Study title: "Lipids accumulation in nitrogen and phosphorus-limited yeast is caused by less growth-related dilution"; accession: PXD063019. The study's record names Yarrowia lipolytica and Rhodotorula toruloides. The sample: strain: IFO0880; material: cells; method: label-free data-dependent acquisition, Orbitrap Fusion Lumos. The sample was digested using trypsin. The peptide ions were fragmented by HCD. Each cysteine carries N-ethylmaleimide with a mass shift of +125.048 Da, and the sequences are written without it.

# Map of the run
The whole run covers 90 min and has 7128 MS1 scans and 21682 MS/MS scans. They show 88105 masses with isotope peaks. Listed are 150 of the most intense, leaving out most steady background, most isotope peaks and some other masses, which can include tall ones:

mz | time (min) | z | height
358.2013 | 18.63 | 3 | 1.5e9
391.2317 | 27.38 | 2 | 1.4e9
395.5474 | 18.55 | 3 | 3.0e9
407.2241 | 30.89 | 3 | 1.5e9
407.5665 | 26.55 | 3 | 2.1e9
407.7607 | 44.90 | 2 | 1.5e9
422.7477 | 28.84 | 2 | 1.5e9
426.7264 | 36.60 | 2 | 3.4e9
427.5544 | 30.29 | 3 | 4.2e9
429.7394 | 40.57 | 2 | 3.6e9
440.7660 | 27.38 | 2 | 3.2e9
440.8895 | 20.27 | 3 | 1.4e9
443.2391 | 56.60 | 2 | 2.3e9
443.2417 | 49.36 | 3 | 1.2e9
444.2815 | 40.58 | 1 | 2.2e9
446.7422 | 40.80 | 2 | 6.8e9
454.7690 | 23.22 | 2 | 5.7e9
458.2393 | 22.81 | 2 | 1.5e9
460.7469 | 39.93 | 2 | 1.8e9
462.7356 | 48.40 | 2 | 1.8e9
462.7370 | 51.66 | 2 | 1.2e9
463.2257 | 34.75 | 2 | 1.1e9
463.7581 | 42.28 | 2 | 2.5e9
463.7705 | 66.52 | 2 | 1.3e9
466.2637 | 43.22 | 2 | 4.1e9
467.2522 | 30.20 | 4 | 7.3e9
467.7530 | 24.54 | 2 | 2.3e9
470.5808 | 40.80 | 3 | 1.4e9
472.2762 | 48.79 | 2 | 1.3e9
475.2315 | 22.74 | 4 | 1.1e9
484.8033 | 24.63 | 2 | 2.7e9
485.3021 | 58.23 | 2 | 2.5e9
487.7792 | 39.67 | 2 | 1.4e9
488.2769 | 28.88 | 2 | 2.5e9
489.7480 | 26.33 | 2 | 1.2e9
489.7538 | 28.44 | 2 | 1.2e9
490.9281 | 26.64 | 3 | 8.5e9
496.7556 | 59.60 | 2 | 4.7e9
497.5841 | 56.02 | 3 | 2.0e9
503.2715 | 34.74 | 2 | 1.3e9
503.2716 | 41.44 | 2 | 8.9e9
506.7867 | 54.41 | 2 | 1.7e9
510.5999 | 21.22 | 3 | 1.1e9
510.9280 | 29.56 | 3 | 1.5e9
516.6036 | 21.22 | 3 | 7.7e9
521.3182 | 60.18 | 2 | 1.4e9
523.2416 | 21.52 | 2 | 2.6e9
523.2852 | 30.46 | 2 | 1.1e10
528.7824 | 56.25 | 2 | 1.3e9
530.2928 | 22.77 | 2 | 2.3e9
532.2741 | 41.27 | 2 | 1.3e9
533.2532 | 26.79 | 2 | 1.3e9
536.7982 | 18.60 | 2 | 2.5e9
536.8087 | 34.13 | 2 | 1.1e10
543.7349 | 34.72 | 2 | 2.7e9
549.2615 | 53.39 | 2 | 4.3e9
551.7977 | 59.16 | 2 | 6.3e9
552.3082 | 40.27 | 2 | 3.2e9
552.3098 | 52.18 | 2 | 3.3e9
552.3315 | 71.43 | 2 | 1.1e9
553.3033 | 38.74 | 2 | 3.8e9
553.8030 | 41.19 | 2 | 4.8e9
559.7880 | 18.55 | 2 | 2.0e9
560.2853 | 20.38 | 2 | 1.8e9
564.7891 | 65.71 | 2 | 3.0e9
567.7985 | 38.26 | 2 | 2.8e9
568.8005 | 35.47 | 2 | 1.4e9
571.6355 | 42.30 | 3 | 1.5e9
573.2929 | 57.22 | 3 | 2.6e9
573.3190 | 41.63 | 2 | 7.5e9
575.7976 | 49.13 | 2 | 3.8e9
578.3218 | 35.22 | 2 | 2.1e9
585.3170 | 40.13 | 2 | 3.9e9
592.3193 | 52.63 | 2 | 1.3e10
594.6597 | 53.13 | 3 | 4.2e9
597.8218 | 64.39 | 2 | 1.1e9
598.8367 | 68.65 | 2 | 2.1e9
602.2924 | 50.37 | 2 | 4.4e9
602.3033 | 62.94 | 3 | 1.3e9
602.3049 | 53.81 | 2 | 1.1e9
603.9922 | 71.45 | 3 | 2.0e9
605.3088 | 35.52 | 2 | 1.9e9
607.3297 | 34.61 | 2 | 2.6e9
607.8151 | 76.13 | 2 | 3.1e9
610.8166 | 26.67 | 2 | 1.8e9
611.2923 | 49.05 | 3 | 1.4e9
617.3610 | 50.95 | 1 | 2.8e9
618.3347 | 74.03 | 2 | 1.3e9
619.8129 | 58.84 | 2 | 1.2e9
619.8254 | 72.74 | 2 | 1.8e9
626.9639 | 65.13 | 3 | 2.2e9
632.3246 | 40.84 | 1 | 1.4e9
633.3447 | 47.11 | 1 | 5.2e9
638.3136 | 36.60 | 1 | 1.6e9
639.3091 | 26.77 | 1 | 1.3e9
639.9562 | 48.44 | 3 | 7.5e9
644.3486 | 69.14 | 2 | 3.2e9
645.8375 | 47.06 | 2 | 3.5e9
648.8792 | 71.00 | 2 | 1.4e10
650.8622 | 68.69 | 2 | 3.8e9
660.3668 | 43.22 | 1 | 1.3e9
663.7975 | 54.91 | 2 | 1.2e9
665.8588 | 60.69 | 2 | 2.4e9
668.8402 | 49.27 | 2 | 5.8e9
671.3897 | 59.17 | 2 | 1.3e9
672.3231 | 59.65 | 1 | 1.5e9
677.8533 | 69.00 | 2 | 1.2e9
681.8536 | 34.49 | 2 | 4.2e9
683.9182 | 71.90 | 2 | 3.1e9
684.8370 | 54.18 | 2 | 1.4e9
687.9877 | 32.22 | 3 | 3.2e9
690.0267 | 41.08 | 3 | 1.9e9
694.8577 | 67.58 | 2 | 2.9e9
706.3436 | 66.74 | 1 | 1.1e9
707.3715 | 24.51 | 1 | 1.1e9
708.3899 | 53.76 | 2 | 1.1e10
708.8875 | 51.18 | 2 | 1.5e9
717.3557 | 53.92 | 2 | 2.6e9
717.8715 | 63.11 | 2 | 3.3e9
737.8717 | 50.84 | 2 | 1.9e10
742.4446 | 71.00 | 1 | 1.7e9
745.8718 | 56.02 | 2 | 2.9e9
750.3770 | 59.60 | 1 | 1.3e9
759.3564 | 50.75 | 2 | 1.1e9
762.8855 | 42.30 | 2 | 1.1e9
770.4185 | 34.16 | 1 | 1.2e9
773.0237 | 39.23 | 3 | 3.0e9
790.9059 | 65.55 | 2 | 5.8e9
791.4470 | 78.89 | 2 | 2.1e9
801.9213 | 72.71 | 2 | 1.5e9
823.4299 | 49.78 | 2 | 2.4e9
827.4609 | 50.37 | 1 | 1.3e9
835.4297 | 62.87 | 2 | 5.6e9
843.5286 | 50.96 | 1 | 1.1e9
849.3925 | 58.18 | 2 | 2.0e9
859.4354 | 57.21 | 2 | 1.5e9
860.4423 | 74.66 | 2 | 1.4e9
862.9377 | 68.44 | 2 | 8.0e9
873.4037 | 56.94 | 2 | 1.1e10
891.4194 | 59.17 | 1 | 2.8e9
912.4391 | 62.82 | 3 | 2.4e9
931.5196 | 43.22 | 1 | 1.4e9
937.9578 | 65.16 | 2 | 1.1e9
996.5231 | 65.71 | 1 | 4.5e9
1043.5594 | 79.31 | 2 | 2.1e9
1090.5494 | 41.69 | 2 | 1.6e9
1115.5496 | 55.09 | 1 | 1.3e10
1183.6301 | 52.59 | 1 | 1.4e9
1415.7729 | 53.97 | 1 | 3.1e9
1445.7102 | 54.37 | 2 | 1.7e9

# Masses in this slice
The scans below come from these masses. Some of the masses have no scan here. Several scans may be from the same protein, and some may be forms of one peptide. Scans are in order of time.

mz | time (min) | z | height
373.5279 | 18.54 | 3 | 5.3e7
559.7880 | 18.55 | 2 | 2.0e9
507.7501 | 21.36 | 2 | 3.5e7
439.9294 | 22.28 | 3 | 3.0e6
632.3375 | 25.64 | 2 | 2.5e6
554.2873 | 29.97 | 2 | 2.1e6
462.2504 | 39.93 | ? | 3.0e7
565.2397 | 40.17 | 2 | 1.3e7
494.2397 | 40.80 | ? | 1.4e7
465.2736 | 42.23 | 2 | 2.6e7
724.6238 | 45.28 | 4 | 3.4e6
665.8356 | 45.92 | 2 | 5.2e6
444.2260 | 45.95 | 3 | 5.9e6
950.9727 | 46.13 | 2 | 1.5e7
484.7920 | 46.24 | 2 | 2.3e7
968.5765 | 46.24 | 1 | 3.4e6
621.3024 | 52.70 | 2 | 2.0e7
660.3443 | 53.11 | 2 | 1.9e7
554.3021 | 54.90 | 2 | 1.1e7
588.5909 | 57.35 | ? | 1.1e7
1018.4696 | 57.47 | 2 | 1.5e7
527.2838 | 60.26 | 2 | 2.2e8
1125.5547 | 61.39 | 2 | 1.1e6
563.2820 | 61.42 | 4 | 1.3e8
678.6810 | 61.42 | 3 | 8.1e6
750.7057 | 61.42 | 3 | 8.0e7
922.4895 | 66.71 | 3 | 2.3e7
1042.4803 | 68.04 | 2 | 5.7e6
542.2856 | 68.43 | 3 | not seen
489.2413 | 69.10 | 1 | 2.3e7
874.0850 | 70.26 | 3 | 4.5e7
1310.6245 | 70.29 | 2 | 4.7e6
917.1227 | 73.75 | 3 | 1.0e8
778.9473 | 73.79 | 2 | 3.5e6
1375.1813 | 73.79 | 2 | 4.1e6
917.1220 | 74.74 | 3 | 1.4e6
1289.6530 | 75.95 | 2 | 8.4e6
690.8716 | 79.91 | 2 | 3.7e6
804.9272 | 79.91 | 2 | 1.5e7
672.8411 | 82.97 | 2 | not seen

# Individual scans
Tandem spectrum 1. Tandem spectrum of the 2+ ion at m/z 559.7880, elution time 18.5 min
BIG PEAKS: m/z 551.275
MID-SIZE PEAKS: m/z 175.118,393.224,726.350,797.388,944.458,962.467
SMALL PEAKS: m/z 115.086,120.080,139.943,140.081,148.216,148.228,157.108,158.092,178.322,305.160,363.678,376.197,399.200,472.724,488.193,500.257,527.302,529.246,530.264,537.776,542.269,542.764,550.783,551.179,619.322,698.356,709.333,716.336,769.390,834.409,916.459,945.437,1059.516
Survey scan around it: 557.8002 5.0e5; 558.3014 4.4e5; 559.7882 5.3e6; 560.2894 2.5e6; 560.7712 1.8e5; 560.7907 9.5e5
Likeliest peptide: RQTNPEAFR
Probability correct: 99%
Source protein: Putative GGC1-protein of the mitochondrial carrier family (AAT19DRAFT_13757, A0A061BIG1)
Peak labels:
ion	m/z
prec-NH3²⁺	551.275
b6	726.350
y1	175.118
y8	962.467
y3	393.224
b8	944.458
b7	797.388
b4	500.257
prec-H2O²⁺	550.783
a8	916.459
y1-H2O	157.108
y7	834.409
y2-NH3	305.160
y5	619.322
b6²⁺	363.678
imm. F	120.080
a6	698.356
y8-NH3	945.437
y3-NH3	376.197
y1-NH3	158.092
y6-NH3	716.336
a7	769.390
b7²⁺	399.200

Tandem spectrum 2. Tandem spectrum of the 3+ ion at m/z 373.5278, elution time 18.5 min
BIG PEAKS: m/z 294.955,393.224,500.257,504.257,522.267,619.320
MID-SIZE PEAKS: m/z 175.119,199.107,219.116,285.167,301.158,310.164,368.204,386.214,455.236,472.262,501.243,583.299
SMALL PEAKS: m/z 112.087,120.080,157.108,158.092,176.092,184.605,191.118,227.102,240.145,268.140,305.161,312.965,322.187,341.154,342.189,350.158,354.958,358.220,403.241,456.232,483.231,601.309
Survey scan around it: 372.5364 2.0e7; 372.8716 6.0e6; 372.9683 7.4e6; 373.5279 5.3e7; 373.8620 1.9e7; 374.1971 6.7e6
The same neutral mass as scan 1, at another charge and at about the same time. Recurring here: scan 1's b4, y1, y3 and y5.
Likeliest peptide: RQTNPEAFR
Probability correct: 99%
Source protein: Putative GGC1-protein of the mitochondrial carrier family (AAT19DRAFT_13757, A0A061BIG1)
Peak labels:
ion	m/z
b4	500.257
y3	393.224
y4	522.267
y4-H2O	504.257
y5	619.320
y5²⁺	310.164
y1	175.119
b2	285.167
y5-H2O²⁺	301.158
b3	386.214
b3-H2O	368.204
a4	472.262
internal PE-CO	199.107
y2	322.187
internal PE	227.102
y2-NH3	305.161
b4-NH3	483.231
imm. F	120.080
y1-H2O	157.108
y1-NH3	158.092
a3	358.220
b2-NH3	268.140
b3-H2O²⁺	184.605
imm. R-NH3	112.087
y5-H2O	601.309

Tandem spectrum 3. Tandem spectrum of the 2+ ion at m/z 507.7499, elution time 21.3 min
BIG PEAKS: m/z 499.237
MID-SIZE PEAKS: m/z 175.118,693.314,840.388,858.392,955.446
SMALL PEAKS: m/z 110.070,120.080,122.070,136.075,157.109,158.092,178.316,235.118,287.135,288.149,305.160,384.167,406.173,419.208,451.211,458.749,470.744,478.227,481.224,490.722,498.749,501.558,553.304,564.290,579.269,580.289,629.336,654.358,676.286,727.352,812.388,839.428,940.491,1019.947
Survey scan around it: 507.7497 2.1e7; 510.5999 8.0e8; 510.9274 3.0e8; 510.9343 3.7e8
Likeliest peptide: RMYQNFR
Probability correct: 99%
Source protein: BY PROTMAP: gi|472587935|gb|EMS25431.1| a-pheromone processing metallopeptidase ste23 [Rhodosporidium toruloides NP11] gi|647401563|emb|CDR47887.1| RHTO0S15e03290g1_1 [Rhodosporidium toruloides] (FGENESH: predicted gene_7.401, A0A0K3CI19)
Peak labels:
ion	m/z
prec-NH3²⁺	499.237
y6	858.392
y1	175.118
b5	693.314
b6	840.388
imm. F	120.080
y5	727.352
b4	579.269
a6	812.388
imm. Y	136.075
b3	451.211
prec-H2O²⁺	498.749
y2-NH3	305.160
y1-NH3	158.092
y1-H2O	157.109
y4	564.290
b5-NH3	676.286
internal YQN	406.173
y3-NH3	419.208
b2	288.149

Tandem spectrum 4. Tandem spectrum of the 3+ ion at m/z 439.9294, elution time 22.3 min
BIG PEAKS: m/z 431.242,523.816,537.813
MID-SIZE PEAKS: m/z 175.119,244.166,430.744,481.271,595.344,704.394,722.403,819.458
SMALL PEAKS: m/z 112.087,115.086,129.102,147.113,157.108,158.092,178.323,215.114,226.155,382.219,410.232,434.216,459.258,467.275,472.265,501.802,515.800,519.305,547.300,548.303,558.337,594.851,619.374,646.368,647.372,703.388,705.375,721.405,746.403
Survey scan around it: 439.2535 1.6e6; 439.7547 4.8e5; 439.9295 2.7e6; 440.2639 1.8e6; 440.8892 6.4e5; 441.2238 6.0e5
Likeliest peptide: GRAPRPQPTLPK
Probability correct: 90%
Source protein: Vacuole protein (AAT19DRAFT_11054, A0A2S9ZX23)
Peak labels:
ion	m/z
b10²⁺	537.813
b9²⁺	481.271
y2	244.166
b8²⁺	430.744
y1-H2O	129.102
b9-H2O²⁺	472.265
y1	147.113
y2-H2O	226.155
b4	382.219
imm. R-NH3	112.087
b7-NH3	746.403
Likely interfering peptide: RYNIVGR/2 at m/z 439.25, with y1 175.119, b3 434.216, b4 547.300, y5 558.337, b5 646.368, b6 703.388

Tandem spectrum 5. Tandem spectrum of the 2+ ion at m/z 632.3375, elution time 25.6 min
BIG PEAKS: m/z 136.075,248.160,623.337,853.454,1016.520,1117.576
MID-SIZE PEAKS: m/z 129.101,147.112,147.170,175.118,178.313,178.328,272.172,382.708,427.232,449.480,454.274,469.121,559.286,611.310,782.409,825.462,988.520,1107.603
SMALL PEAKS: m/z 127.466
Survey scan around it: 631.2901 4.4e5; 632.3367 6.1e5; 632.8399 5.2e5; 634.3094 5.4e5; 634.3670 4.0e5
Likeliest peptide: RLPSPSSGAYTK
Probability correct: 85%
Source protein: Coatomer subunit delta (AAT19DRAFT_10732, A0A2S9ZZL6)
Peak labels:
ion	m/z
b10	1016.520
b9	853.454
y2	248.160
prec-H2O²⁺	623.337
imm. Y	136.075
b11	1117.576
y1	147.112
y1-H2O	129.101
a10	988.520
b11²⁺	559.286
b8	782.409
b8-H2O²⁺	382.708
b9²⁺	427.232
b4	454.274
a9	825.462

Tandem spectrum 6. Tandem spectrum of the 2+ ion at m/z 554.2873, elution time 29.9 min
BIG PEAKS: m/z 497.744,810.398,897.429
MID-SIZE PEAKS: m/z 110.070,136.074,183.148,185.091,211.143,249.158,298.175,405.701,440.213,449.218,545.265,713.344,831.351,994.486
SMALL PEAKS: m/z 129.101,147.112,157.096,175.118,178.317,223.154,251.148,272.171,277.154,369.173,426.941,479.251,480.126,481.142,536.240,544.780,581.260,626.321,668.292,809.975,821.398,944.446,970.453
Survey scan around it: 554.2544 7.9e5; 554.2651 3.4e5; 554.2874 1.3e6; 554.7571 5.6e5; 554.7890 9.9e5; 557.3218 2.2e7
Likeliest peptide: LPSPSSGAYTK
Probability correct: 99%
Source protein: Coatomer subunit delta (AAT19DRAFT_10732, A0A2S9ZZL6)
Peak labels:
ion	m/z
y10²⁺	497.744
y8	810.398
y9	897.429
y8²⁺	405.701
imm. Y	136.074
internal PS	185.091
y9-H2O²⁺	440.213
b3	298.175
b2	211.143
a2	183.148
y9²⁺	449.218
y10	994.486
y7	713.344
internal PS-CO	157.096
y1-H2O	129.101
y1	147.112
internal PSPS	369.173

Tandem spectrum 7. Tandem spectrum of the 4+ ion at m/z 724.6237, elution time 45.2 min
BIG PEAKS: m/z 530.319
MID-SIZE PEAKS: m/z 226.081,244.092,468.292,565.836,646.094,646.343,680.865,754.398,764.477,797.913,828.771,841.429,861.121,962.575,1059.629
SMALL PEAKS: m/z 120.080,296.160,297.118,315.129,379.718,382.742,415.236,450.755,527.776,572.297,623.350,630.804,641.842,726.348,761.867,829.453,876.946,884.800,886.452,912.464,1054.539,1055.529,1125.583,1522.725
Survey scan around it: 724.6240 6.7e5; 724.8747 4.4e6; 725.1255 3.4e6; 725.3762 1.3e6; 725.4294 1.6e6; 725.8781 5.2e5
Likeliest peptide: ENAPPARPAPAAASSFDDAPPTPAKPPVR
Probability correct: 99%
Source protein: Microtubule associated protein (AAT19DRAFT_15659, A0A2T0A7T6)
Peak labels:
ion	m/z
y10²⁺	530.319
y26³⁺	861.121
y10	1059.629
y13²⁺	680.865
y9	962.575
y11²⁺	565.836
y14²⁺	754.398
y16²⁺	841.429
y4	468.292
y7	764.477
b2-H2O	226.081
y15²⁺	797.913
y26⁴⁺+i	646.343
b2	244.092
y25³⁺	828.771
y26⁴⁺	646.094
b9-H2O	886.452
y12²⁺	623.350
y17²⁺	876.946
y27³⁺	884.800
b3	315.129
b11-H2O	1054.539
b3-H2O	297.118
b11-H2O²⁺	527.776
b12-H2O	1125.583
internal PPT	296.160
b12²⁺	572.297
imm. F	120.080
y18²⁺	912.464
y7²⁺	382.742
b11-NH3	1055.529

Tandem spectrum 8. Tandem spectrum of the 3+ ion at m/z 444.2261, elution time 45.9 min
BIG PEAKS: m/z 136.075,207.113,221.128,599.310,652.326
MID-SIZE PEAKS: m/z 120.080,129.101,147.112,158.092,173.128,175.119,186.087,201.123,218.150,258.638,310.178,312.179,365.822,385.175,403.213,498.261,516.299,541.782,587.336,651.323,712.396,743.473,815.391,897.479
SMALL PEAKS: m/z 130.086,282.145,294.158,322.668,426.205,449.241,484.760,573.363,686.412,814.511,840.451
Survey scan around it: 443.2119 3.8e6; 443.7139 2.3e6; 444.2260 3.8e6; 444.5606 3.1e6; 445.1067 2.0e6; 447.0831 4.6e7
Likeliest peptide: TFNAGQITWHR
Probability correct: 99%
Source protein: Aconitate hydratase, mitochondrial (AAT19DRAFT_11624, A0A2S9ZW40)
Peak labels:
ion	m/z
a2	221.128
y4	599.310
y5	712.396
y9²⁺	541.782
y7	897.479
imm. F	120.080
y3	498.261
internal NA	186.087
y1-NH3	158.092
y1	175.119
y2	312.179
y8²⁺	484.760
y7²⁺	449.241
y6	840.451

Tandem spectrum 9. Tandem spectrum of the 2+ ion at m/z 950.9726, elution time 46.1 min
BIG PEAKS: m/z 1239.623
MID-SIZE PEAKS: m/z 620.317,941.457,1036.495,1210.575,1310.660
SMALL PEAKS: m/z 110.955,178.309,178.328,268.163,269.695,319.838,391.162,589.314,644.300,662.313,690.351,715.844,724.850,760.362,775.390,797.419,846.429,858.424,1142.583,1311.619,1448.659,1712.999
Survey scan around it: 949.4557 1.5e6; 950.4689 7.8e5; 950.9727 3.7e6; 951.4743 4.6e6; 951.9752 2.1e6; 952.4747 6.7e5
Likeliest peptide: FGADTVAPPAQAGGAAVTN(deam)GK
Probability correct: 70%
Source protein: Microtubule associated protein (AAT19DRAFT_15659, A0A2T0A7T6), if the peptide is right
Peak labels:
ion	m/z
y14	1239.623
y15	1310.660
y14²⁺	620.317
b15	1311.619
y13	1142.583
b4	391.162
b7-H2O	644.300
b7	662.313
internal VAP	268.163
y9	775.390
y10	846.429

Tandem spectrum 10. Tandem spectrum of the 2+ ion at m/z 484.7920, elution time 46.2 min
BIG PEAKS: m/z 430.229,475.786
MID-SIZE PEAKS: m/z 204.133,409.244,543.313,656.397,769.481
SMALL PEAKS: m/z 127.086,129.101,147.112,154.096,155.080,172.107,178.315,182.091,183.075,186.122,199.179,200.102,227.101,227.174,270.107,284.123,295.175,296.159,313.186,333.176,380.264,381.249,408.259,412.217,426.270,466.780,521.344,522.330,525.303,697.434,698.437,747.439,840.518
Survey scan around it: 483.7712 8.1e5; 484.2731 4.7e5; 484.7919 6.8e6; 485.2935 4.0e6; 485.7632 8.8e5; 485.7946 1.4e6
Likeliest peptide: QALIIPEGK
Probability correct: 99%
Source protein: BY PROTMAP: gi|472587935|gb|EMS25431.1| a-pheromone processing metallopeptidase ste23 [Rhodosporidium toruloides NP11] gi|647401563|emb|CDR47887.1| RHTO0S15e03290g1_1 [Rhodosporidium toruloides] (FGENESH: predicted gene_7.401, A0A0K3CI19)
Peak labels:
ion	m/z
prec-H2O²⁺	475.786
y4	430.229
y5	543.313
y7	769.481
y6	656.397
y2	204.133
b4-NH3	409.244
b5-H2O	521.344
b2-H2O	182.091
b2	200.102
b4-H2O	408.259
b3	313.186
a2	172.107
b7-H2O	747.439
internal LI-CO	199.179
b3-H2O	295.175
b3-NH3	296.159
y8	840.518
y4-H2O	412.217
internal LI	227.174
y5-H2O	525.303
b2-NH3	183.075
y1-H2O	129.101
b4	426.270
y3	333.176
internal PE	227.101
y1	147.112
b5-NH3	522.330
y2-H2O	186.122
internal PEG	284.123

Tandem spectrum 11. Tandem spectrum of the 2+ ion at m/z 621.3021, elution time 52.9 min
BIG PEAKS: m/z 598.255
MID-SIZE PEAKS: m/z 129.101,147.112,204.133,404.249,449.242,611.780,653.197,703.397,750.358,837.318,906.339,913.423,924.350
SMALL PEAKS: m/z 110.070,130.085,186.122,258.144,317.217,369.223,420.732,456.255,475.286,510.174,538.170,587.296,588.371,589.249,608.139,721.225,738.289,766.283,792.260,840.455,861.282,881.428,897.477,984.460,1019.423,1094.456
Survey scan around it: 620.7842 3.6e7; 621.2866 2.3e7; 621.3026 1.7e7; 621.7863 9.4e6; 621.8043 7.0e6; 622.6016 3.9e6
Likeliest peptide: SGLAYYMSPPR
Probability correct: 90%
Source protein: RHTO0S06e09208g1_1 (RHTO0S_06e09208g, A0A061AWP1)
Peak labels:
ion	m/z
y7	913.423
y6	750.358
y8	984.460
b3	258.144
y5	587.296
y4	456.255
y3	369.223

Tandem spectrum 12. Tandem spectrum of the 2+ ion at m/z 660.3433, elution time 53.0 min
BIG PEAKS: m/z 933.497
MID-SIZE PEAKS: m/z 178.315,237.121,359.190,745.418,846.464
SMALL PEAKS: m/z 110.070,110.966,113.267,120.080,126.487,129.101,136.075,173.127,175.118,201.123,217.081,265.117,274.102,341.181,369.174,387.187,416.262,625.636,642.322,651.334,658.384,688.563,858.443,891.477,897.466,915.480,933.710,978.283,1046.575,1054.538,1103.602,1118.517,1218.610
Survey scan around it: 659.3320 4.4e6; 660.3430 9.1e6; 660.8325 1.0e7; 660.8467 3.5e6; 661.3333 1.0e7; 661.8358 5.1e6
Likeliest peptide: TN(deam)GISTSELLQR
Probability correct: 98%
Source protein: choline-phosphate cytidylyltransferase (FGENESH: predicted gene_13.90, A0A0K3CL76)
Peak labels:
ion	m/z
y8	933.497
y7	846.464
a4	359.190
y6	745.418
b3	274.102
prec-H2O²⁺	651.334
y9	1046.575
b4-H2O	369.174
b4	387.187
y1	175.118
y5	658.384
y3	416.262
y10	1103.602
b2	217.081
y8-H2O	915.480
internal IS-CO	173.127
internal IS	201.123

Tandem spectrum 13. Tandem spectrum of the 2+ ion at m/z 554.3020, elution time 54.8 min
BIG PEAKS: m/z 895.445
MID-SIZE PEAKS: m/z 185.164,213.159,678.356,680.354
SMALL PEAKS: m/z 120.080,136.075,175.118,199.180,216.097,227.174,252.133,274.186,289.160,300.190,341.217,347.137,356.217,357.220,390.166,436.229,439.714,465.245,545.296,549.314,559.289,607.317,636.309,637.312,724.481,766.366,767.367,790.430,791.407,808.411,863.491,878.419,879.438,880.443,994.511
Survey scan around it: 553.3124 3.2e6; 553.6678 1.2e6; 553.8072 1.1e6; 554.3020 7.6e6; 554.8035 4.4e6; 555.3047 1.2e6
Likeliest peptide: IVSQMLFNR
Probability correct: 99%
Source protein: RHTO0S06e09208g1_1 (RHTO0S_06e09208g, A0A061AWP1)
Peak labels:
ion	m/z
y7	895.445
a2	185.164
y5	680.354
b2	213.159
y4	549.314
y8	994.511
y3	436.229
y6	808.411
internal SQ	216.097
y7-NH3	878.419
y1	175.118
prec-H2O²⁺	545.296
imm. F	120.080
b3	300.190
y7-NH3²⁺	439.714
y2	289.160
internal SQM	347.137
b5	559.289

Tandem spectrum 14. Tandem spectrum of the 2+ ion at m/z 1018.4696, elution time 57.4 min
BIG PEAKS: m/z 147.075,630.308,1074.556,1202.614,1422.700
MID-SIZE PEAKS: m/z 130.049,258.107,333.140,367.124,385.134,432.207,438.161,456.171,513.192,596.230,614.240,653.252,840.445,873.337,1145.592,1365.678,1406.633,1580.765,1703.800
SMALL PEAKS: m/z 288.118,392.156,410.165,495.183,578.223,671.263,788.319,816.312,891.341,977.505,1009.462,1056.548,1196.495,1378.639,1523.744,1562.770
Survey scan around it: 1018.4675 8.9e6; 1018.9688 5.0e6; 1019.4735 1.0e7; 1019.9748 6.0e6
Likeliest peptide: (pyro)-QGSEAGTGYGAPHPLPTVGEQ
Probability correct: 99%
Source protein: choline-phosphate cytidylyltransferase (FGENESH: predicted gene_13.90, A0A0K3CL76)
Peak labels:
ion	m/z
y12	1202.614
y10	1074.556
y14	1422.700
y1	147.075
y6	630.308
b8-H2O	653.252
b5	456.171
b5-H2O	438.161
b4-H2O	367.124
y8	840.445
b4	385.134
y13	1365.678
b15	1406.633
y16	1580.765
y11	1145.592
b7	614.240
b7-H2O	596.230
b6	513.192
y1-NH3	130.049
b18	1703.800
y3	333.140
y2-H2O	258.107
y4	432.207
b10-H2O	873.337
y10-H2O	1056.548
internal SEA	288.118
y15	1523.744
b9-H2O	816.312
b6-H2O	495.183
b13	1196.495
a15	1378.639
b10	891.341
y16-H2O	1562.770
y9	977.505
prec-H2O²⁺	1009.462
b8	671.263

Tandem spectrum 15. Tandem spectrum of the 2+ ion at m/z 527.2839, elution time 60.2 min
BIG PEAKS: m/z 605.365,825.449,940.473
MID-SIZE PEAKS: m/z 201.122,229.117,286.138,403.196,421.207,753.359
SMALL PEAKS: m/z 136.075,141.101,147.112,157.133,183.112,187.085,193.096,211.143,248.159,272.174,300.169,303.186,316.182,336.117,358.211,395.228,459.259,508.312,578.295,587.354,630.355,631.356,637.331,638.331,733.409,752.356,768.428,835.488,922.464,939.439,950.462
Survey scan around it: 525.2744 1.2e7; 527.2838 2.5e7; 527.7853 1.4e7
Likeliest peptide: LDGYPLFTK
Probability correct: 99%
Source protein: Glycerol-3-phosphate dehydrogenase [NAD(+)] (FGENESH: predicted gene_6.87, A0A0K3CC60)
Peak labels:
ion	m/z
y5	605.365
y7	825.449
y8	940.473
b2	229.117
a2	201.122
b3	286.138
y3	395.228
imm. Y	136.075
y6	768.428
y2	248.159
y8-H2O	922.464
internal PL	211.143
internal PLF	358.211
internal PLFT	459.259
y1	147.112
y4	508.312
y5-H2O	587.354
internal DGY	336.117
y5²⁺	303.186

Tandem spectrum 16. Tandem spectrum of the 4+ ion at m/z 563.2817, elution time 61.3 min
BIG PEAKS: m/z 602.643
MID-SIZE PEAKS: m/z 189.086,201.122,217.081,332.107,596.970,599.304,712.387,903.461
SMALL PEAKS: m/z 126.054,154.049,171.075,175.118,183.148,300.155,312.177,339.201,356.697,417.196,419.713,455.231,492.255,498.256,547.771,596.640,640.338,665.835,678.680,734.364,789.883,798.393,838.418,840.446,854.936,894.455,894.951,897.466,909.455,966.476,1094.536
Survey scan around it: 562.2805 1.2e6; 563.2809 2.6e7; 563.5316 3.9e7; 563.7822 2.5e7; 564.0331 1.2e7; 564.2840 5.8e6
Compared with scan 8, the neutral mass is about 919.44 Da heavier. The peaks in common include that scan's y1, y2, y3, y4, y5, y6 and y7.
Likeliest peptide: SEDIPLQHTFNAGQITWHR
Probability correct: 99%
Source protein: Aconitate hydratase, mitochondrial (AAT19DRAFT_11624, A0A2S9ZW40)
Peak labels:
ion	m/z
y15³⁺	602.643
b3	332.107
y15²⁺	903.461
a2	189.086
y4	599.304
b2	217.081
y5	712.387
y3	498.256
y12²⁺	734.364
y7	897.466
y16³⁺	640.338
y17³⁺	678.680
y13-NH3²⁺	789.883
y6	840.446
y13²⁺	798.393
y2	312.177
y15-NH3²⁺	894.951
y1	175.118
internal PLQ	339.201
y14²⁺	854.936
y11²⁺	665.835
y4²⁺	300.155
y5²⁺	356.697
y15-H2O²⁺	894.455

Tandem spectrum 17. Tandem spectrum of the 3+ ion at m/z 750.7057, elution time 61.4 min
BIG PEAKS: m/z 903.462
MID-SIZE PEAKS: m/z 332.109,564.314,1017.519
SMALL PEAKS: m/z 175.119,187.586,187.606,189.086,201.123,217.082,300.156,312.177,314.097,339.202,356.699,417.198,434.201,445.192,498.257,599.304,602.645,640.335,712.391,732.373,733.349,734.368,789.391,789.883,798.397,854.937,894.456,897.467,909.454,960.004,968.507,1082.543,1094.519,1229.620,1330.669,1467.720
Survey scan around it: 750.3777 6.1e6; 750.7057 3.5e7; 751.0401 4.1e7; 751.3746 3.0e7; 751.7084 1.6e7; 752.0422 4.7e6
The same neutral mass as scan 16, in a different charge state and at about the same time. Recurring here: scan 16's y5, y5²⁺, y7, y12²⁺, y13²⁺, y14²⁺, y15²⁺ and y16³⁺.
Likeliest peptide: SEDIPLQHTFNAGQITWHR
Probability correct: 99%
Source protein: Aconitate hydratase, mitochondrial (AAT19DRAFT_11624, A0A2S9ZW40)
Peak labels:
ion	m/z
y15²⁺	903.462
b3	332.109
y17²⁺	1017.519
b2	217.082
y4	599.304
y15-H2O²⁺	894.456
y1	175.119
a4	417.198
a2	189.086
y7	897.467
y16²⁺	960.004
y12²⁺	734.368
y14²⁺	854.937
y10	1229.620
y5	712.391
y12	1467.720
b4	445.192
y8	968.507
y3	498.257
y11	1330.669
y9	1082.543
y13-NH3²⁺	789.883
y13²⁺	798.397
y16³⁺	640.335
y13-H2O²⁺	789.391
y2	312.177
internal PLQ	339.202
internal TFNA	434.201
y5²⁺	356.699
y4²⁺	300.156
b3-H2O	314.097

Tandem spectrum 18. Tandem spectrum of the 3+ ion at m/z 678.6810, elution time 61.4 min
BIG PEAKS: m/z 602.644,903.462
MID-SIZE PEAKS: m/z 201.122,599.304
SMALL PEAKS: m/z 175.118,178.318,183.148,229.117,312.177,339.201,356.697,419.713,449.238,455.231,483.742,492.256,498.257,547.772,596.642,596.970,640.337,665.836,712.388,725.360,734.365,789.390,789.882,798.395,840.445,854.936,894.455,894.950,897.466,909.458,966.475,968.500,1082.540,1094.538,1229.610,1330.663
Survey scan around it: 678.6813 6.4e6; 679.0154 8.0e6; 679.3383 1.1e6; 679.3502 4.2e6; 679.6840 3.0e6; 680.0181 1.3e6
Against scan 17, the neutral mass is about 216.07 Da lighter. The two peak together, so the shorter may have broken off the longer in the ion source. The peaks in common include that scan's y9, y10, y11, y12²⁺, y13²⁺, y14²⁺, y15²⁺ and y16³⁺. Shifted by that mass: scan 17's b4 to 229.117 (b2 here).
Likeliest peptide: DIPLQHTFNAGQITWHR
Probability correct: 99%
Source protein: Aconitate hydratase, mitochondrial (AAT19DRAFT_11624, A0A2S9ZW40)
Peak labels:
ion	m/z
y15³⁺	602.644
y15²⁺	903.462
a2	201.122
y4	599.304
y5	712.388
y12²⁺	734.365
y15-NH3²⁺	894.950
y7	897.466
y14²⁺	854.936
y13²⁺	798.395
y13-NH3²⁺	789.882
y3	498.257
y15-H2O²⁺	894.455
b2	229.117
y1	175.118
internal PLQ	339.201
y6	840.445
y11	1330.663
y2	312.177
y13-H2O²⁺	789.390
y7²⁺	449.238
y9	1082.540
y10	1229.610
y11²⁺	665.836
y16³⁺	640.337
y12-H2O²⁺	725.360
y8	968.500
y5²⁺	356.697

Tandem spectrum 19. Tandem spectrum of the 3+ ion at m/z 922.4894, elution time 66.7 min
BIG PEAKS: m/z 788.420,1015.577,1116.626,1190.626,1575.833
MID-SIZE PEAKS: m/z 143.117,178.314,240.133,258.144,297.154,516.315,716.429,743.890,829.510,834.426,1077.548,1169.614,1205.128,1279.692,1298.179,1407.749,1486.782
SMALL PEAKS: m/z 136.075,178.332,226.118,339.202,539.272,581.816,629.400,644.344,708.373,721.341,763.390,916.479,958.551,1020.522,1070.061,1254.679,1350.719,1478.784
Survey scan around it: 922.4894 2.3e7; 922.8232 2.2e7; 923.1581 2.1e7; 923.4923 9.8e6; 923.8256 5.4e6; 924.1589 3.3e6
Likeliest peptide: GISVAAQNAHQLPAGAYTGEISLQQLK
Probability correct: 99%
Source protein: Triosephosphate isomerase (AAT19DRAFT_9300, A0A2T0A1U1)
Peak labels:
ion	m/z
b12	1190.626
y10	1116.626
y9	1015.577
y15²⁺	788.420
y15	1575.833
y6	716.429
y11	1279.692
y23²⁺	1205.128
y25²⁺	1298.179
y13	1407.749
y7	829.510
y22²⁺	1169.614
b16	1486.782
b16²⁺	743.890
b11	1077.548
y4	516.315
a2	143.117
b3-H2O	240.133
internal PAGA	297.154
b3	258.144
y8	958.551
b11²⁺	539.272
y5	629.400
b4-H2O	339.202
internal PAG	226.118
imm. Y	136.075
y20²⁺	1070.061
b13²⁺	644.344
y12	1350.719
b15²⁺	708.373
prec-H2O³⁺	916.479
y14	1478.784

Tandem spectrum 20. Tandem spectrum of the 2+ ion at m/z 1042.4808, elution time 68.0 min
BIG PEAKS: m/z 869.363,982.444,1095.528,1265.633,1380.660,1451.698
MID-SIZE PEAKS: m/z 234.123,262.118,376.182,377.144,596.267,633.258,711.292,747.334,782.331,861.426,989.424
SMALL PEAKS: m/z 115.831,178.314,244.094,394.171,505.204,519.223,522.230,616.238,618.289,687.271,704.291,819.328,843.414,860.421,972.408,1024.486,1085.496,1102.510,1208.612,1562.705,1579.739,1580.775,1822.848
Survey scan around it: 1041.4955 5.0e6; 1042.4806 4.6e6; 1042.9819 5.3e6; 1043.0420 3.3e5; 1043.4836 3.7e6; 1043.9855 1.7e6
Likeliest peptide: NFDQQADGILLSADGYNDK
Probability correct: 99%
Source protein: BY PROTMAP: gi|472587935|gb|EMS25431.1| a-pheromone processing metallopeptidase ste23 [Rhodosporidium toruloides NP11] gi|647401563|emb|CDR47887.1| RHTO0S15e03290g1_1 [Rhodosporidium toruloides] (FGENESH: predicted gene_7.401, A0A0K3CI19)
Peak labels:
ion	m/z
y8	869.363
y10	1095.528
y14	1451.698
y9	982.444
y13	1380.660
y12	1265.633
y5	596.267
y7	782.331
a2	234.123
y6	711.292
y3	376.182
b2	262.118
b3	377.144
b9	989.424
b5	633.258
y15	1579.739
b10	1102.510
b4	505.204
y11	1208.612
b7	819.328
b5-NH3	616.238
internal DQ	244.094
b10-NH3	1085.496
b6-NH3	687.271
b9-NH3	972.408
b6	704.291

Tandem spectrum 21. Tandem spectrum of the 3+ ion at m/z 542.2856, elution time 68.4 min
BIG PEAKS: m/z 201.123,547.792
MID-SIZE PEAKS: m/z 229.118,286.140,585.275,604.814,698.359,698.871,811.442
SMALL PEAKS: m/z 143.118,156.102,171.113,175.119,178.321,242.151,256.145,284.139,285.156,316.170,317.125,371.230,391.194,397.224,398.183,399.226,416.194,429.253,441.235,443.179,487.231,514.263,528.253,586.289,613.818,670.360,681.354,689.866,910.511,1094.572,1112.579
Likeliest peptide: DIGLNW(ox)VILGHSER
Probability correct: 90%
Source protein: Triosephosphate isomerase (AAT19DRAFT_9300, A0A2T0A1U1)
Peak labels:
ion	m/z
a2	201.123
y9-H2O²⁺	547.792
y12²⁺	698.871
y7	811.442
y6	698.359
y5	585.275
y10-H2O²⁺	604.814
b3	286.140
b2	229.118
y8	910.511
y10²⁺	613.818
internal IG-CO	143.118
internal NW(ox)	317.125
y4	528.253
y12-H2O²⁺	689.866
y5-H2O²⁺	284.139
y9	1112.579
y3	391.194
internal GLN	285.156
y9-H2O	1094.572
internal IG	171.113
y7-H2O²⁺	397.224
y1	175.119
b4	399.226
y11²⁺	670.360
a4	371.230
internal NW(ox)V	416.194
internal GLNW(ox)	487.231

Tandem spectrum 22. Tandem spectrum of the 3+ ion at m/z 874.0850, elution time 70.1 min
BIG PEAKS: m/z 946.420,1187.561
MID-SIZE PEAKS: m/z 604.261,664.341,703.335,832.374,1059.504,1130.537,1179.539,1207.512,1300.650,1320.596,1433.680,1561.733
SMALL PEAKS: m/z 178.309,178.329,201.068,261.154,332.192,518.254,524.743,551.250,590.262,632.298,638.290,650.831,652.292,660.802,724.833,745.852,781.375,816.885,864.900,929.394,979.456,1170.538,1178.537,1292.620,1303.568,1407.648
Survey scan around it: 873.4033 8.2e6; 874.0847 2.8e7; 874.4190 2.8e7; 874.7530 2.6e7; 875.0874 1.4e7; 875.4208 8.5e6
Likeliest peptide: GHLENISNNCLIGAINEANGEANK
Probability correct: 99%
Source protein: Aconitate hydratase, mitochondrial (AAT19DRAFT_11624, A0A2S9ZW40)
Peak labels:
ion	m/z
y12	1187.561
y9	946.420
y10	1059.504
b11	1320.596
y13	1300.650
b10²⁺	604.261
b10	1207.512
y7	703.335
y8	832.374
b6	664.341
b12	1433.680
y11	1130.537
b14	1561.733
b9	979.456
y5	518.254
y6	632.298
y12-NH3	1170.538
b14²⁺	781.375
b11²⁺	660.802
y3	332.192
y9-NH3	929.394
b11-NH3	1303.568
b11-NH3²⁺	652.292
b13²⁺	745.852
b5	551.250
y13²⁺	650.831
y2	261.154

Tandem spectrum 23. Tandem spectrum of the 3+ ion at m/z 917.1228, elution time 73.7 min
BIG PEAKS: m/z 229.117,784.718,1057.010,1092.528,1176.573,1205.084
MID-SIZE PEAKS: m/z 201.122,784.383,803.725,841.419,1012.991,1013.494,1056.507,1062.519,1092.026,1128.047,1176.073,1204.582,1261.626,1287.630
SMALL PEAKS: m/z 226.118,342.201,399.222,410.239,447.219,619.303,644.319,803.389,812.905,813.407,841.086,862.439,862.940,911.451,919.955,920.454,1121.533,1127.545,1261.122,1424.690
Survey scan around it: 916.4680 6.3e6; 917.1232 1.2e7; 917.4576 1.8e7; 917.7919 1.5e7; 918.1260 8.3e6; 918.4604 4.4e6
Likeliest peptide: VELGPAASWDVSLHPGAPQFATAGGEGK
Probability correct: 99%
Source protein: WD40-repeat-containing domain protein (AAT19DRAFT_8533, A0A2T0AHJ8)
Peak labels:
ion	m/z
y24²⁺+i	1176.573
y21²⁺+i	1057.010
b2	229.117
y22²⁺+i	1092.528
y14	1287.630
y21²⁺	1056.507
y24²⁺	1176.073
y25²⁺	1204.582
y20²⁺+i	1013.494
y22²⁺	1092.026
a2	201.122
y23²⁺+i	1128.047
y20²⁺	1012.991
y11	1062.519
y19²⁺+i	920.454
y14²⁺	644.319
y26²⁺	1261.122
y18²⁺+i	862.940
y19²⁺	919.955
y23²⁺	1127.545
b9	911.451
y26³⁺	841.086
y18²⁺	862.439
internal PQ	226.118
b4	399.222
b3	342.201
y25³⁺	803.389
y17²⁺+i	813.407
y5	447.219
y15	1424.690
y17²⁺	812.905
y7	619.303

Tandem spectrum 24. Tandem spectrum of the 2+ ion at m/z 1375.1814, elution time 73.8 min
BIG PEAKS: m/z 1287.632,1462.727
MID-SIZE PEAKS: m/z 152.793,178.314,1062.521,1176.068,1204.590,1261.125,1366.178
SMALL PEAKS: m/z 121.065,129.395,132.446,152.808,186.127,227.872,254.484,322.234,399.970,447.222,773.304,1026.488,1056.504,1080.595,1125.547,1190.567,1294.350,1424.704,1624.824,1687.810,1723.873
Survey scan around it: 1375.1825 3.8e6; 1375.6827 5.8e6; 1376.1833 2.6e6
Same neutral mass as scan 23, at another charge and at about the same time. Recurring here: that scan's y5, y11, y14, y15, y21²⁺, y24²⁺, y25²⁺ and y26²⁺.
Likeliest peptide: VELGPAASWDVSLHPGAPQFATAGGEGK
Probability correct: 90%
Source protein: WD40-repeat-containing domain protein (AAT19DRAFT_8533, A0A2T0AHJ8)
Peak labels:
ion	m/z
y14	1287.632
b14	1462.727
y26²⁺	1261.125
y11	1062.521
y25²⁺	1204.590
prec-H2O²⁺	1366.178
y24²⁺	1176.068
y15	1424.704
y5	447.222
y18	1723.873
y21²⁺	1056.504
b10	1026.488
y17	1624.824
b11	1125.547
y13	1190.567

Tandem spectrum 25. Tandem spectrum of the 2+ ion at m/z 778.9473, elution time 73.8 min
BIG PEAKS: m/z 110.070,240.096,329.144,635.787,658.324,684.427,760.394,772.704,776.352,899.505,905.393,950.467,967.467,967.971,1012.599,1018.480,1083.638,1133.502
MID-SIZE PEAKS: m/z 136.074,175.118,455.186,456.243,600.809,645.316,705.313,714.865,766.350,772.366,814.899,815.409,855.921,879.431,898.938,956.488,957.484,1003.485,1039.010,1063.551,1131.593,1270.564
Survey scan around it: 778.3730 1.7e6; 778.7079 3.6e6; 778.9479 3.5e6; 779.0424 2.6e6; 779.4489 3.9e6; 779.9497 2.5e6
Likeliest peptide: SVSSIAISQPLDVIK
Probability correct: 85%
Source protein: Putative GGC1-protein of the mitochondrial carrier family (AAT19DRAFT_13757, A0A061BIG1)
Peak labels:
ion	m/z
y10	1083.638
y8	899.505
y9	1012.599
y6	684.427
b5-H2O	456.243

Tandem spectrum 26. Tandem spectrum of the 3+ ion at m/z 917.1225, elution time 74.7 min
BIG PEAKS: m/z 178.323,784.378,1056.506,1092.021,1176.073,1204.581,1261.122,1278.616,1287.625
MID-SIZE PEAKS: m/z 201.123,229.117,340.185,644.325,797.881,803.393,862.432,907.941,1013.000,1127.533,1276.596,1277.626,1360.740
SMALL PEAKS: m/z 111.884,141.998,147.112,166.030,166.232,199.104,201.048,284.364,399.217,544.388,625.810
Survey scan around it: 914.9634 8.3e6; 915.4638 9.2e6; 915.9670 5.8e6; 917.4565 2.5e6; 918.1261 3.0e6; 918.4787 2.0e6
The same precursor as scan 23. Shared peaks include scan 23's y20²⁺, y21²⁺, y22²⁺, y23²⁺, y24²⁺, y25²⁺, y25³⁺ and y26²⁺.
Likeliest peptide: VELGPAASWDVSLHPGAPQFATAGGEGK
Probability correct: 90%
Source protein: WD40-repeat-containing domain protein (AAT19DRAFT_8533, A0A2T0AHJ8)
Peak labels:
ion	m/z
y21²⁺	1056.506
y24²⁺	1176.073
y25²⁺	1204.581
y22²⁺	1092.021
y14	1287.625
y26²⁺	1261.122
b2	229.117
y25³⁺	803.393
a2	201.123
y20²⁺	1013.000
y18²⁺	862.432
y14²⁺	644.325
y23²⁺	1127.533
b4	399.217
y1	147.112

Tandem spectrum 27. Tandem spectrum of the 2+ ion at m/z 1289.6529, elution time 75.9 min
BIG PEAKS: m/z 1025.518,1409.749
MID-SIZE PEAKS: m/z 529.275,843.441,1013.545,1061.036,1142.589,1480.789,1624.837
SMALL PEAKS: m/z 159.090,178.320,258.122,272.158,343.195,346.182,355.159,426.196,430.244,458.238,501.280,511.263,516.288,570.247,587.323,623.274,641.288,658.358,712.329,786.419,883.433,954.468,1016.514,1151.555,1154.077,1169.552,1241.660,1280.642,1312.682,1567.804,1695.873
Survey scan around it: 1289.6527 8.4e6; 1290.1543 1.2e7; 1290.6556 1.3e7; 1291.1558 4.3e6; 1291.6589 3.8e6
Likeliest peptide: SLAWAPEQAGSAPAVEGLGGAAAGLGGGR
Probability correct: 99%
Source protein: WD40-repeat-containing domain protein (AAT19DRAFT_8533, A0A2T0AHJ8)
Peak labels:
ion	m/z
y17	1409.749
y24²⁺	1025.518
y25²⁺	1061.036
y20	1624.837
y14	1142.589
y11	843.441
y13	1013.545
y18	1480.789
b5	529.275
y21	1695.873
y6	516.288
y15	1241.660
internal PEQ	355.159
y8	658.358
b9	954.468
imm. W	159.090
y4	346.182
y24-H2O²⁺	1016.514
b4	458.238
y7	587.323
y19	1567.804
b12	1169.552
internal APEQ	426.196
y10	786.419
b3	272.158
y26²⁺	1154.077
b5-H2O	511.263
b12-H2O	1151.555
b8	883.433
prec-H2O²⁺	1280.642
a5	501.280
y16	1312.682
a4	430.244
internal AW	258.122
internal PEQAGS	570.247

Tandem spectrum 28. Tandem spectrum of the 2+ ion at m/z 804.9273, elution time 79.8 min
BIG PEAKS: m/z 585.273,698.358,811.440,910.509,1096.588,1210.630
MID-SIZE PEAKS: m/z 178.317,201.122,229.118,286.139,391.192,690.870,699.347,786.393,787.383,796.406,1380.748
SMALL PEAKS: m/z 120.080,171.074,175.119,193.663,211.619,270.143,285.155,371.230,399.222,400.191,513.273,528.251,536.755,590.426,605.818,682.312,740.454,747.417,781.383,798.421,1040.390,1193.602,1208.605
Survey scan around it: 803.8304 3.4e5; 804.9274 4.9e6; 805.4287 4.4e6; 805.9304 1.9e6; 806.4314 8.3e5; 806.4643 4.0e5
Relative to scan 21, this peptide measures about 15.99 Da lighter. The peaks in common include that scan's b4, y1, y3, y4, y5, y6, y7 and y8. Shifted by that mass, divided by the ion's charge: that scan's y9 to 1096.588, y10²⁺ to 605.818, y12²⁺ to 690.870.
Likeliest peptide: DIGLNWVILGHSER
Probability correct: 99%
Source protein: Triosephosphate isomerase (AAT19DRAFT_9300, A0A2T0A1U1)
Peak labels:
ion	m/z
y7	811.440
y8	910.509
y10	1210.630
y6	698.358
y5	585.273
y9	1096.588
b3	286.139
prec-NH3²⁺	796.406
a2	201.122
b6	699.347
y12²⁺	690.870
y3	391.192
b2	229.118
b7-NH3	781.383
y4	528.251
y1	175.119
y13²⁺	747.417
internal GLN	285.155
y10-NH3	1193.602
a4	371.230
b4	399.222
y10²⁺	605.818
b6-NH3	682.312

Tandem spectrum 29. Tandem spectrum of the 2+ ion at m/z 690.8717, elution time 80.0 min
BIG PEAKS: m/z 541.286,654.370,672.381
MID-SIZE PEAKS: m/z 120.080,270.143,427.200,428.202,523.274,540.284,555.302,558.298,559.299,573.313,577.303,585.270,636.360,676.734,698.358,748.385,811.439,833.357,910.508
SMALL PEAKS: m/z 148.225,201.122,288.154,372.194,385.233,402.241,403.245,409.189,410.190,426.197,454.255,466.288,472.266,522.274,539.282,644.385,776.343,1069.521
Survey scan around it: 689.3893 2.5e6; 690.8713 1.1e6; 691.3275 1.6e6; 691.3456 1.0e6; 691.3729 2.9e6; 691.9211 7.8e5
Relative to scan 28, this peptide measures about 228.11 Da lighter. The two peak together, so the shorter may have broken off the longer in the ion source. Recurring here: scan 28's y5, y6, y7 and y8.
Likeliest peptide: GLNWVILGHSER
Probability correct: 80%
Source protein: Triosephosphate isomerase (AAT19DRAFT_9300, A0A2T0A1U1), if the peptide is right
Peak labels:
ion	m/z
y7	811.439
y9-NH3²⁺	540.284
y8	910.508
y6	698.358
y5	585.270

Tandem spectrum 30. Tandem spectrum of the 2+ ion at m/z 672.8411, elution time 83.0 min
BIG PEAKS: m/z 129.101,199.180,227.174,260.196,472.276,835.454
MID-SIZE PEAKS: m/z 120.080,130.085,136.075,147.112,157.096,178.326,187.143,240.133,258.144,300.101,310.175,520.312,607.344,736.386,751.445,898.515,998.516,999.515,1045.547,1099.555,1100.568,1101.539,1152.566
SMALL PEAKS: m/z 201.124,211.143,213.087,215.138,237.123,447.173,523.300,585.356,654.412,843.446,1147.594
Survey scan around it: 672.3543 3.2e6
Likeliest peptide: CAFFGLTVHPK
Probability correct: 75%
Source protein: Putative GNAT family acetyltransferase (FGENESH: predicted gene_10.294, A0A0K3CQW1), if the peptide is right
Peak labels:
ion	m/z
y1-H2O	129.101
y1	147.112
y8	898.515
b2	300.101
y7	751.445
imm. F	120.080
y1-NH3	130.085
b9	1101.539
y9²⁺	523.300
b3	447.173

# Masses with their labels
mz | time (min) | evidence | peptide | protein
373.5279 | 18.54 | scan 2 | RQTNPEAFR | Putative GGC1-protein of the mitochondrial carrier family (A0A061BIG1)
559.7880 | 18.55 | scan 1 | RQTNPEAFR | Putative GGC1-protein of the mitochondrial carrier family (A0A061BIG1)
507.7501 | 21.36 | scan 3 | RMYQNFR | BY PROTMAP: gi|472587935|gb|EMS25431.1| a-pheromone processing metallopeptidase ste23 [Rhodosporidium toruloides NP11] gi|647401563|emb|CDR47887.1| RHTO0S15e03290g1_1 [Rhodosporidium toruloides] (A0A0K3CI19)
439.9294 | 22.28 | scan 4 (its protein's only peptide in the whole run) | GRAPRPQPTLPK | Vacuole protein (A0A2S9ZX23) (rests on one peptide)
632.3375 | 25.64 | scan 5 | RLPSPSSGAYTK | Coatomer subunit delta (A0A2S9ZZL6)
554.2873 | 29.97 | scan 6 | LPSPSSGAYTK | Coatomer subunit delta (A0A2S9ZZL6)
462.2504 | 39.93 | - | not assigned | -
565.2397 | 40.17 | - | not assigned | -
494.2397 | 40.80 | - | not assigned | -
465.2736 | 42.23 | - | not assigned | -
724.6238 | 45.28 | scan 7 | ENAPPARPAPAAASSFDDAPPTPAKPPVR | Microtubule associated protein (A0A2T0A7T6)
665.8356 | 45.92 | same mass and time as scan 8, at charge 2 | TFNAGQITWHR | Aconitate hydratase, mitochondrial (A0A2S9ZW40)
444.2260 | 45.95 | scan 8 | TFNAGQITWHR | Aconitate hydratase, mitochondrial (A0A2S9ZW40)
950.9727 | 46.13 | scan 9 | FGADTVAPPAQAGGAAVTN(deam)GK (uncertain) | Microtubule associated protein (A0A2T0A7T6), if the peptide is right
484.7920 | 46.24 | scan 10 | QALIIPEGK | BY PROTMAP: gi|472587935|gb|EMS25431.1| a-pheromone processing metallopeptidase ste23 [Rhodosporidium toruloides NP11] gi|647401563|emb|CDR47887.1| RHTO0S15e03290g1_1 [Rhodosporidium toruloides] (A0A0K3CI19)
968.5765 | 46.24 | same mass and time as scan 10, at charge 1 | QALIIPEGK | BY PROTMAP: gi|472587935|gb|EMS25431.1| a-pheromone processing metallopeptidase ste23 [Rhodosporidium toruloides NP11] gi|647401563|emb|CDR47887.1| RHTO0S15e03290g1_1 [Rhodosporidium toruloides] (A0A0K3CI19)
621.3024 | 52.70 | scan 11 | SGLAYYMSPPR | RHTO0S06e09208g1_1 (A0A061AWP1)
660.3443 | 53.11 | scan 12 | TN(deam)GISTSELLQR | choline-phosphate cytidylyltransferase (A0A0K3CL76)
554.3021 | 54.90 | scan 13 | IVSQMLFNR | RHTO0S06e09208g1_1 (A0A061AWP1)
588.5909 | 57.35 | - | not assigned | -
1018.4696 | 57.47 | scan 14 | (pyro)-QGSEAGTGYGAPHPLPTVGEQ | choline-phosphate cytidylyltransferase (A0A0K3CL76)
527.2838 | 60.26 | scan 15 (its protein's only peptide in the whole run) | LDGYPLFTK | Glycerol-3-phosphate dehydrogenase [NAD(+)] (A0A0K3CC60) (rests on one peptide)
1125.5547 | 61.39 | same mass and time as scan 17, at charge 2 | SEDIPLQHTFNAGQITWHR | Aconitate hydratase, mitochondrial (A0A2S9ZW40)
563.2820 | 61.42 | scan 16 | SEDIPLQHTFNAGQITWHR | Aconitate hydratase, mitochondrial (A0A2S9ZW40)
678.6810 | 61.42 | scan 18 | DIPLQHTFNAGQITWHR | Aconitate hydratase, mitochondrial (A0A2S9ZW40)
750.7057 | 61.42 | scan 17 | SEDIPLQHTFNAGQITWHR | Aconitate hydratase, mitochondrial (A0A2S9ZW40)
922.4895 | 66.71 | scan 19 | GISVAAQNAHQLPAGAYTGEISLQQLK | Triosephosphate isomerase (A0A2T0A1U1)
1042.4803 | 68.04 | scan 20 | NFDQQADGILLSADGYNDK | BY PROTMAP: gi|472587935|gb|EMS25431.1| a-pheromone processing metallopeptidase ste23 [Rhodosporidium toruloides NP11] gi|647401563|emb|CDR47887.1| RHTO0S15e03290g1_1 [Rhodosporidium toruloides] (A0A0K3CI19)
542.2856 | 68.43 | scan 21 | DIGLNW(ox)VILGHSER | Triosephosphate isomerase (A0A2T0A1U1)
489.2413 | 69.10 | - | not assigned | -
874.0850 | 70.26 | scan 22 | GHLENISNNCLIGAINEANGEANK | Aconitate hydratase, mitochondrial (A0A2S9ZW40)
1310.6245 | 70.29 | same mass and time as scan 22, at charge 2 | GHLENISNNCLIGAINEANGEANK | Aconitate hydratase, mitochondrial (A0A2S9ZW40)
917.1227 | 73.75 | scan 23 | VELGPAASWDVSLHPGAPQFATAGGEGK | WD40-repeat-containing domain protein (A0A2T0AHJ8)
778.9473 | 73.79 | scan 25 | SVSSIAISQPLDVIK | Putative GGC1-protein of the mitochondrial carrier family (A0A061BIG1)
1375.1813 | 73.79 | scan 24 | VELGPAASWDVSLHPGAPQFATAGGEGK | WD40-repeat-containing domain protein (A0A2T0AHJ8)
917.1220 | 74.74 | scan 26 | VELGPAASWDVSLHPGAPQFATAGGEGK | WD40-repeat-containing domain protein (A0A2T0AHJ8)
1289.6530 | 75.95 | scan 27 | SLAWAPEQAGSAPAVEGLGGAAAGLGGGR | WD40-repeat-containing domain protein (A0A2T0AHJ8)
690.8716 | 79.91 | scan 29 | GLNWVILGHSER (uncertain) | Triosephosphate isomerase (A0A2T0A1U1), if the peptide is right
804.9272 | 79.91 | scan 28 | DIGLNWVILGHSER | Triosephosphate isomerase (A0A2T0A1U1)
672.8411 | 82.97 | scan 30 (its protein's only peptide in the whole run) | CAFFGLTVHPK (uncertain) | Putative GNAT family acetyltransferase (A0A0K3CQW1), if the peptide is right (rests on one peptide)

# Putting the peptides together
- Scans 1, 2 and 25: 2 peptides of Putative GGC1-protein of the mitochondrial carrier family (AAT19DRAFT_13757, A0A061BIG1). These scans cover residues 145-153 and 219-233 of its 296 residues.
- Scans 3, 10 and 20: 3 peptides of BY PROTMAP: gi|472587935|gb|EMS25431.1| a-pheromone processing metallopeptidase ste23 [Rhodosporidium toruloides NP11] gi|647401563|emb|CDR47887.1| RHTO0S15e03290g1_1 [Rhodosporidium toruloides] (FGENESH: predicted gene_7.401, A0A0K3CI19). These scans cover residues 680-698, 729-735 and 824-832 of its 1130 residues.
- Scans 5 and 6: 2 peptides of Coatomer subunit delta (AAT19DRAFT_10732, A0A2S9ZZL6). These scans cover residues 351-362 of its 557 residues.
- Scans 8, 16, 17, 18 and 22: 4 peptides of Aconitate hydratase, mitochondrial (AAT19DRAFT_11624, A0A2S9ZW40). These scans cover residues 610-633 and 752-770 of its 783 residues.
- Scans 11 and 13: 2 peptides of RHTO0S06e09208g1_1 (RHTO0S_06e09208g, A0A061AWP1). These scans cover residues 304-312 and 338-348 of its 475 residues.
- Scans 12 and 14: 2 peptides of choline-phosphate cytidylyltransferase (FGENESH: predicted gene_13.90, A0A0K3CL76). These scans cover residues 362-373 and 399-419 of its 419 residues.
- Scans 19, 21 and 28: 2 peptides of Triosephosphate isomerase (AAT19DRAFT_9300, A0A2T0A1U1). These scans cover residues 58-98 of its 259 residues. Scan 29 may belong here too.
- Scans 23, 24, 26 and 27: 2 peptides of WD40-repeat-containing domain protein (AAT19DRAFT_8533, A0A2T0AHJ8). These scans cover residues 125-152 and 334-362 of its 379 residues.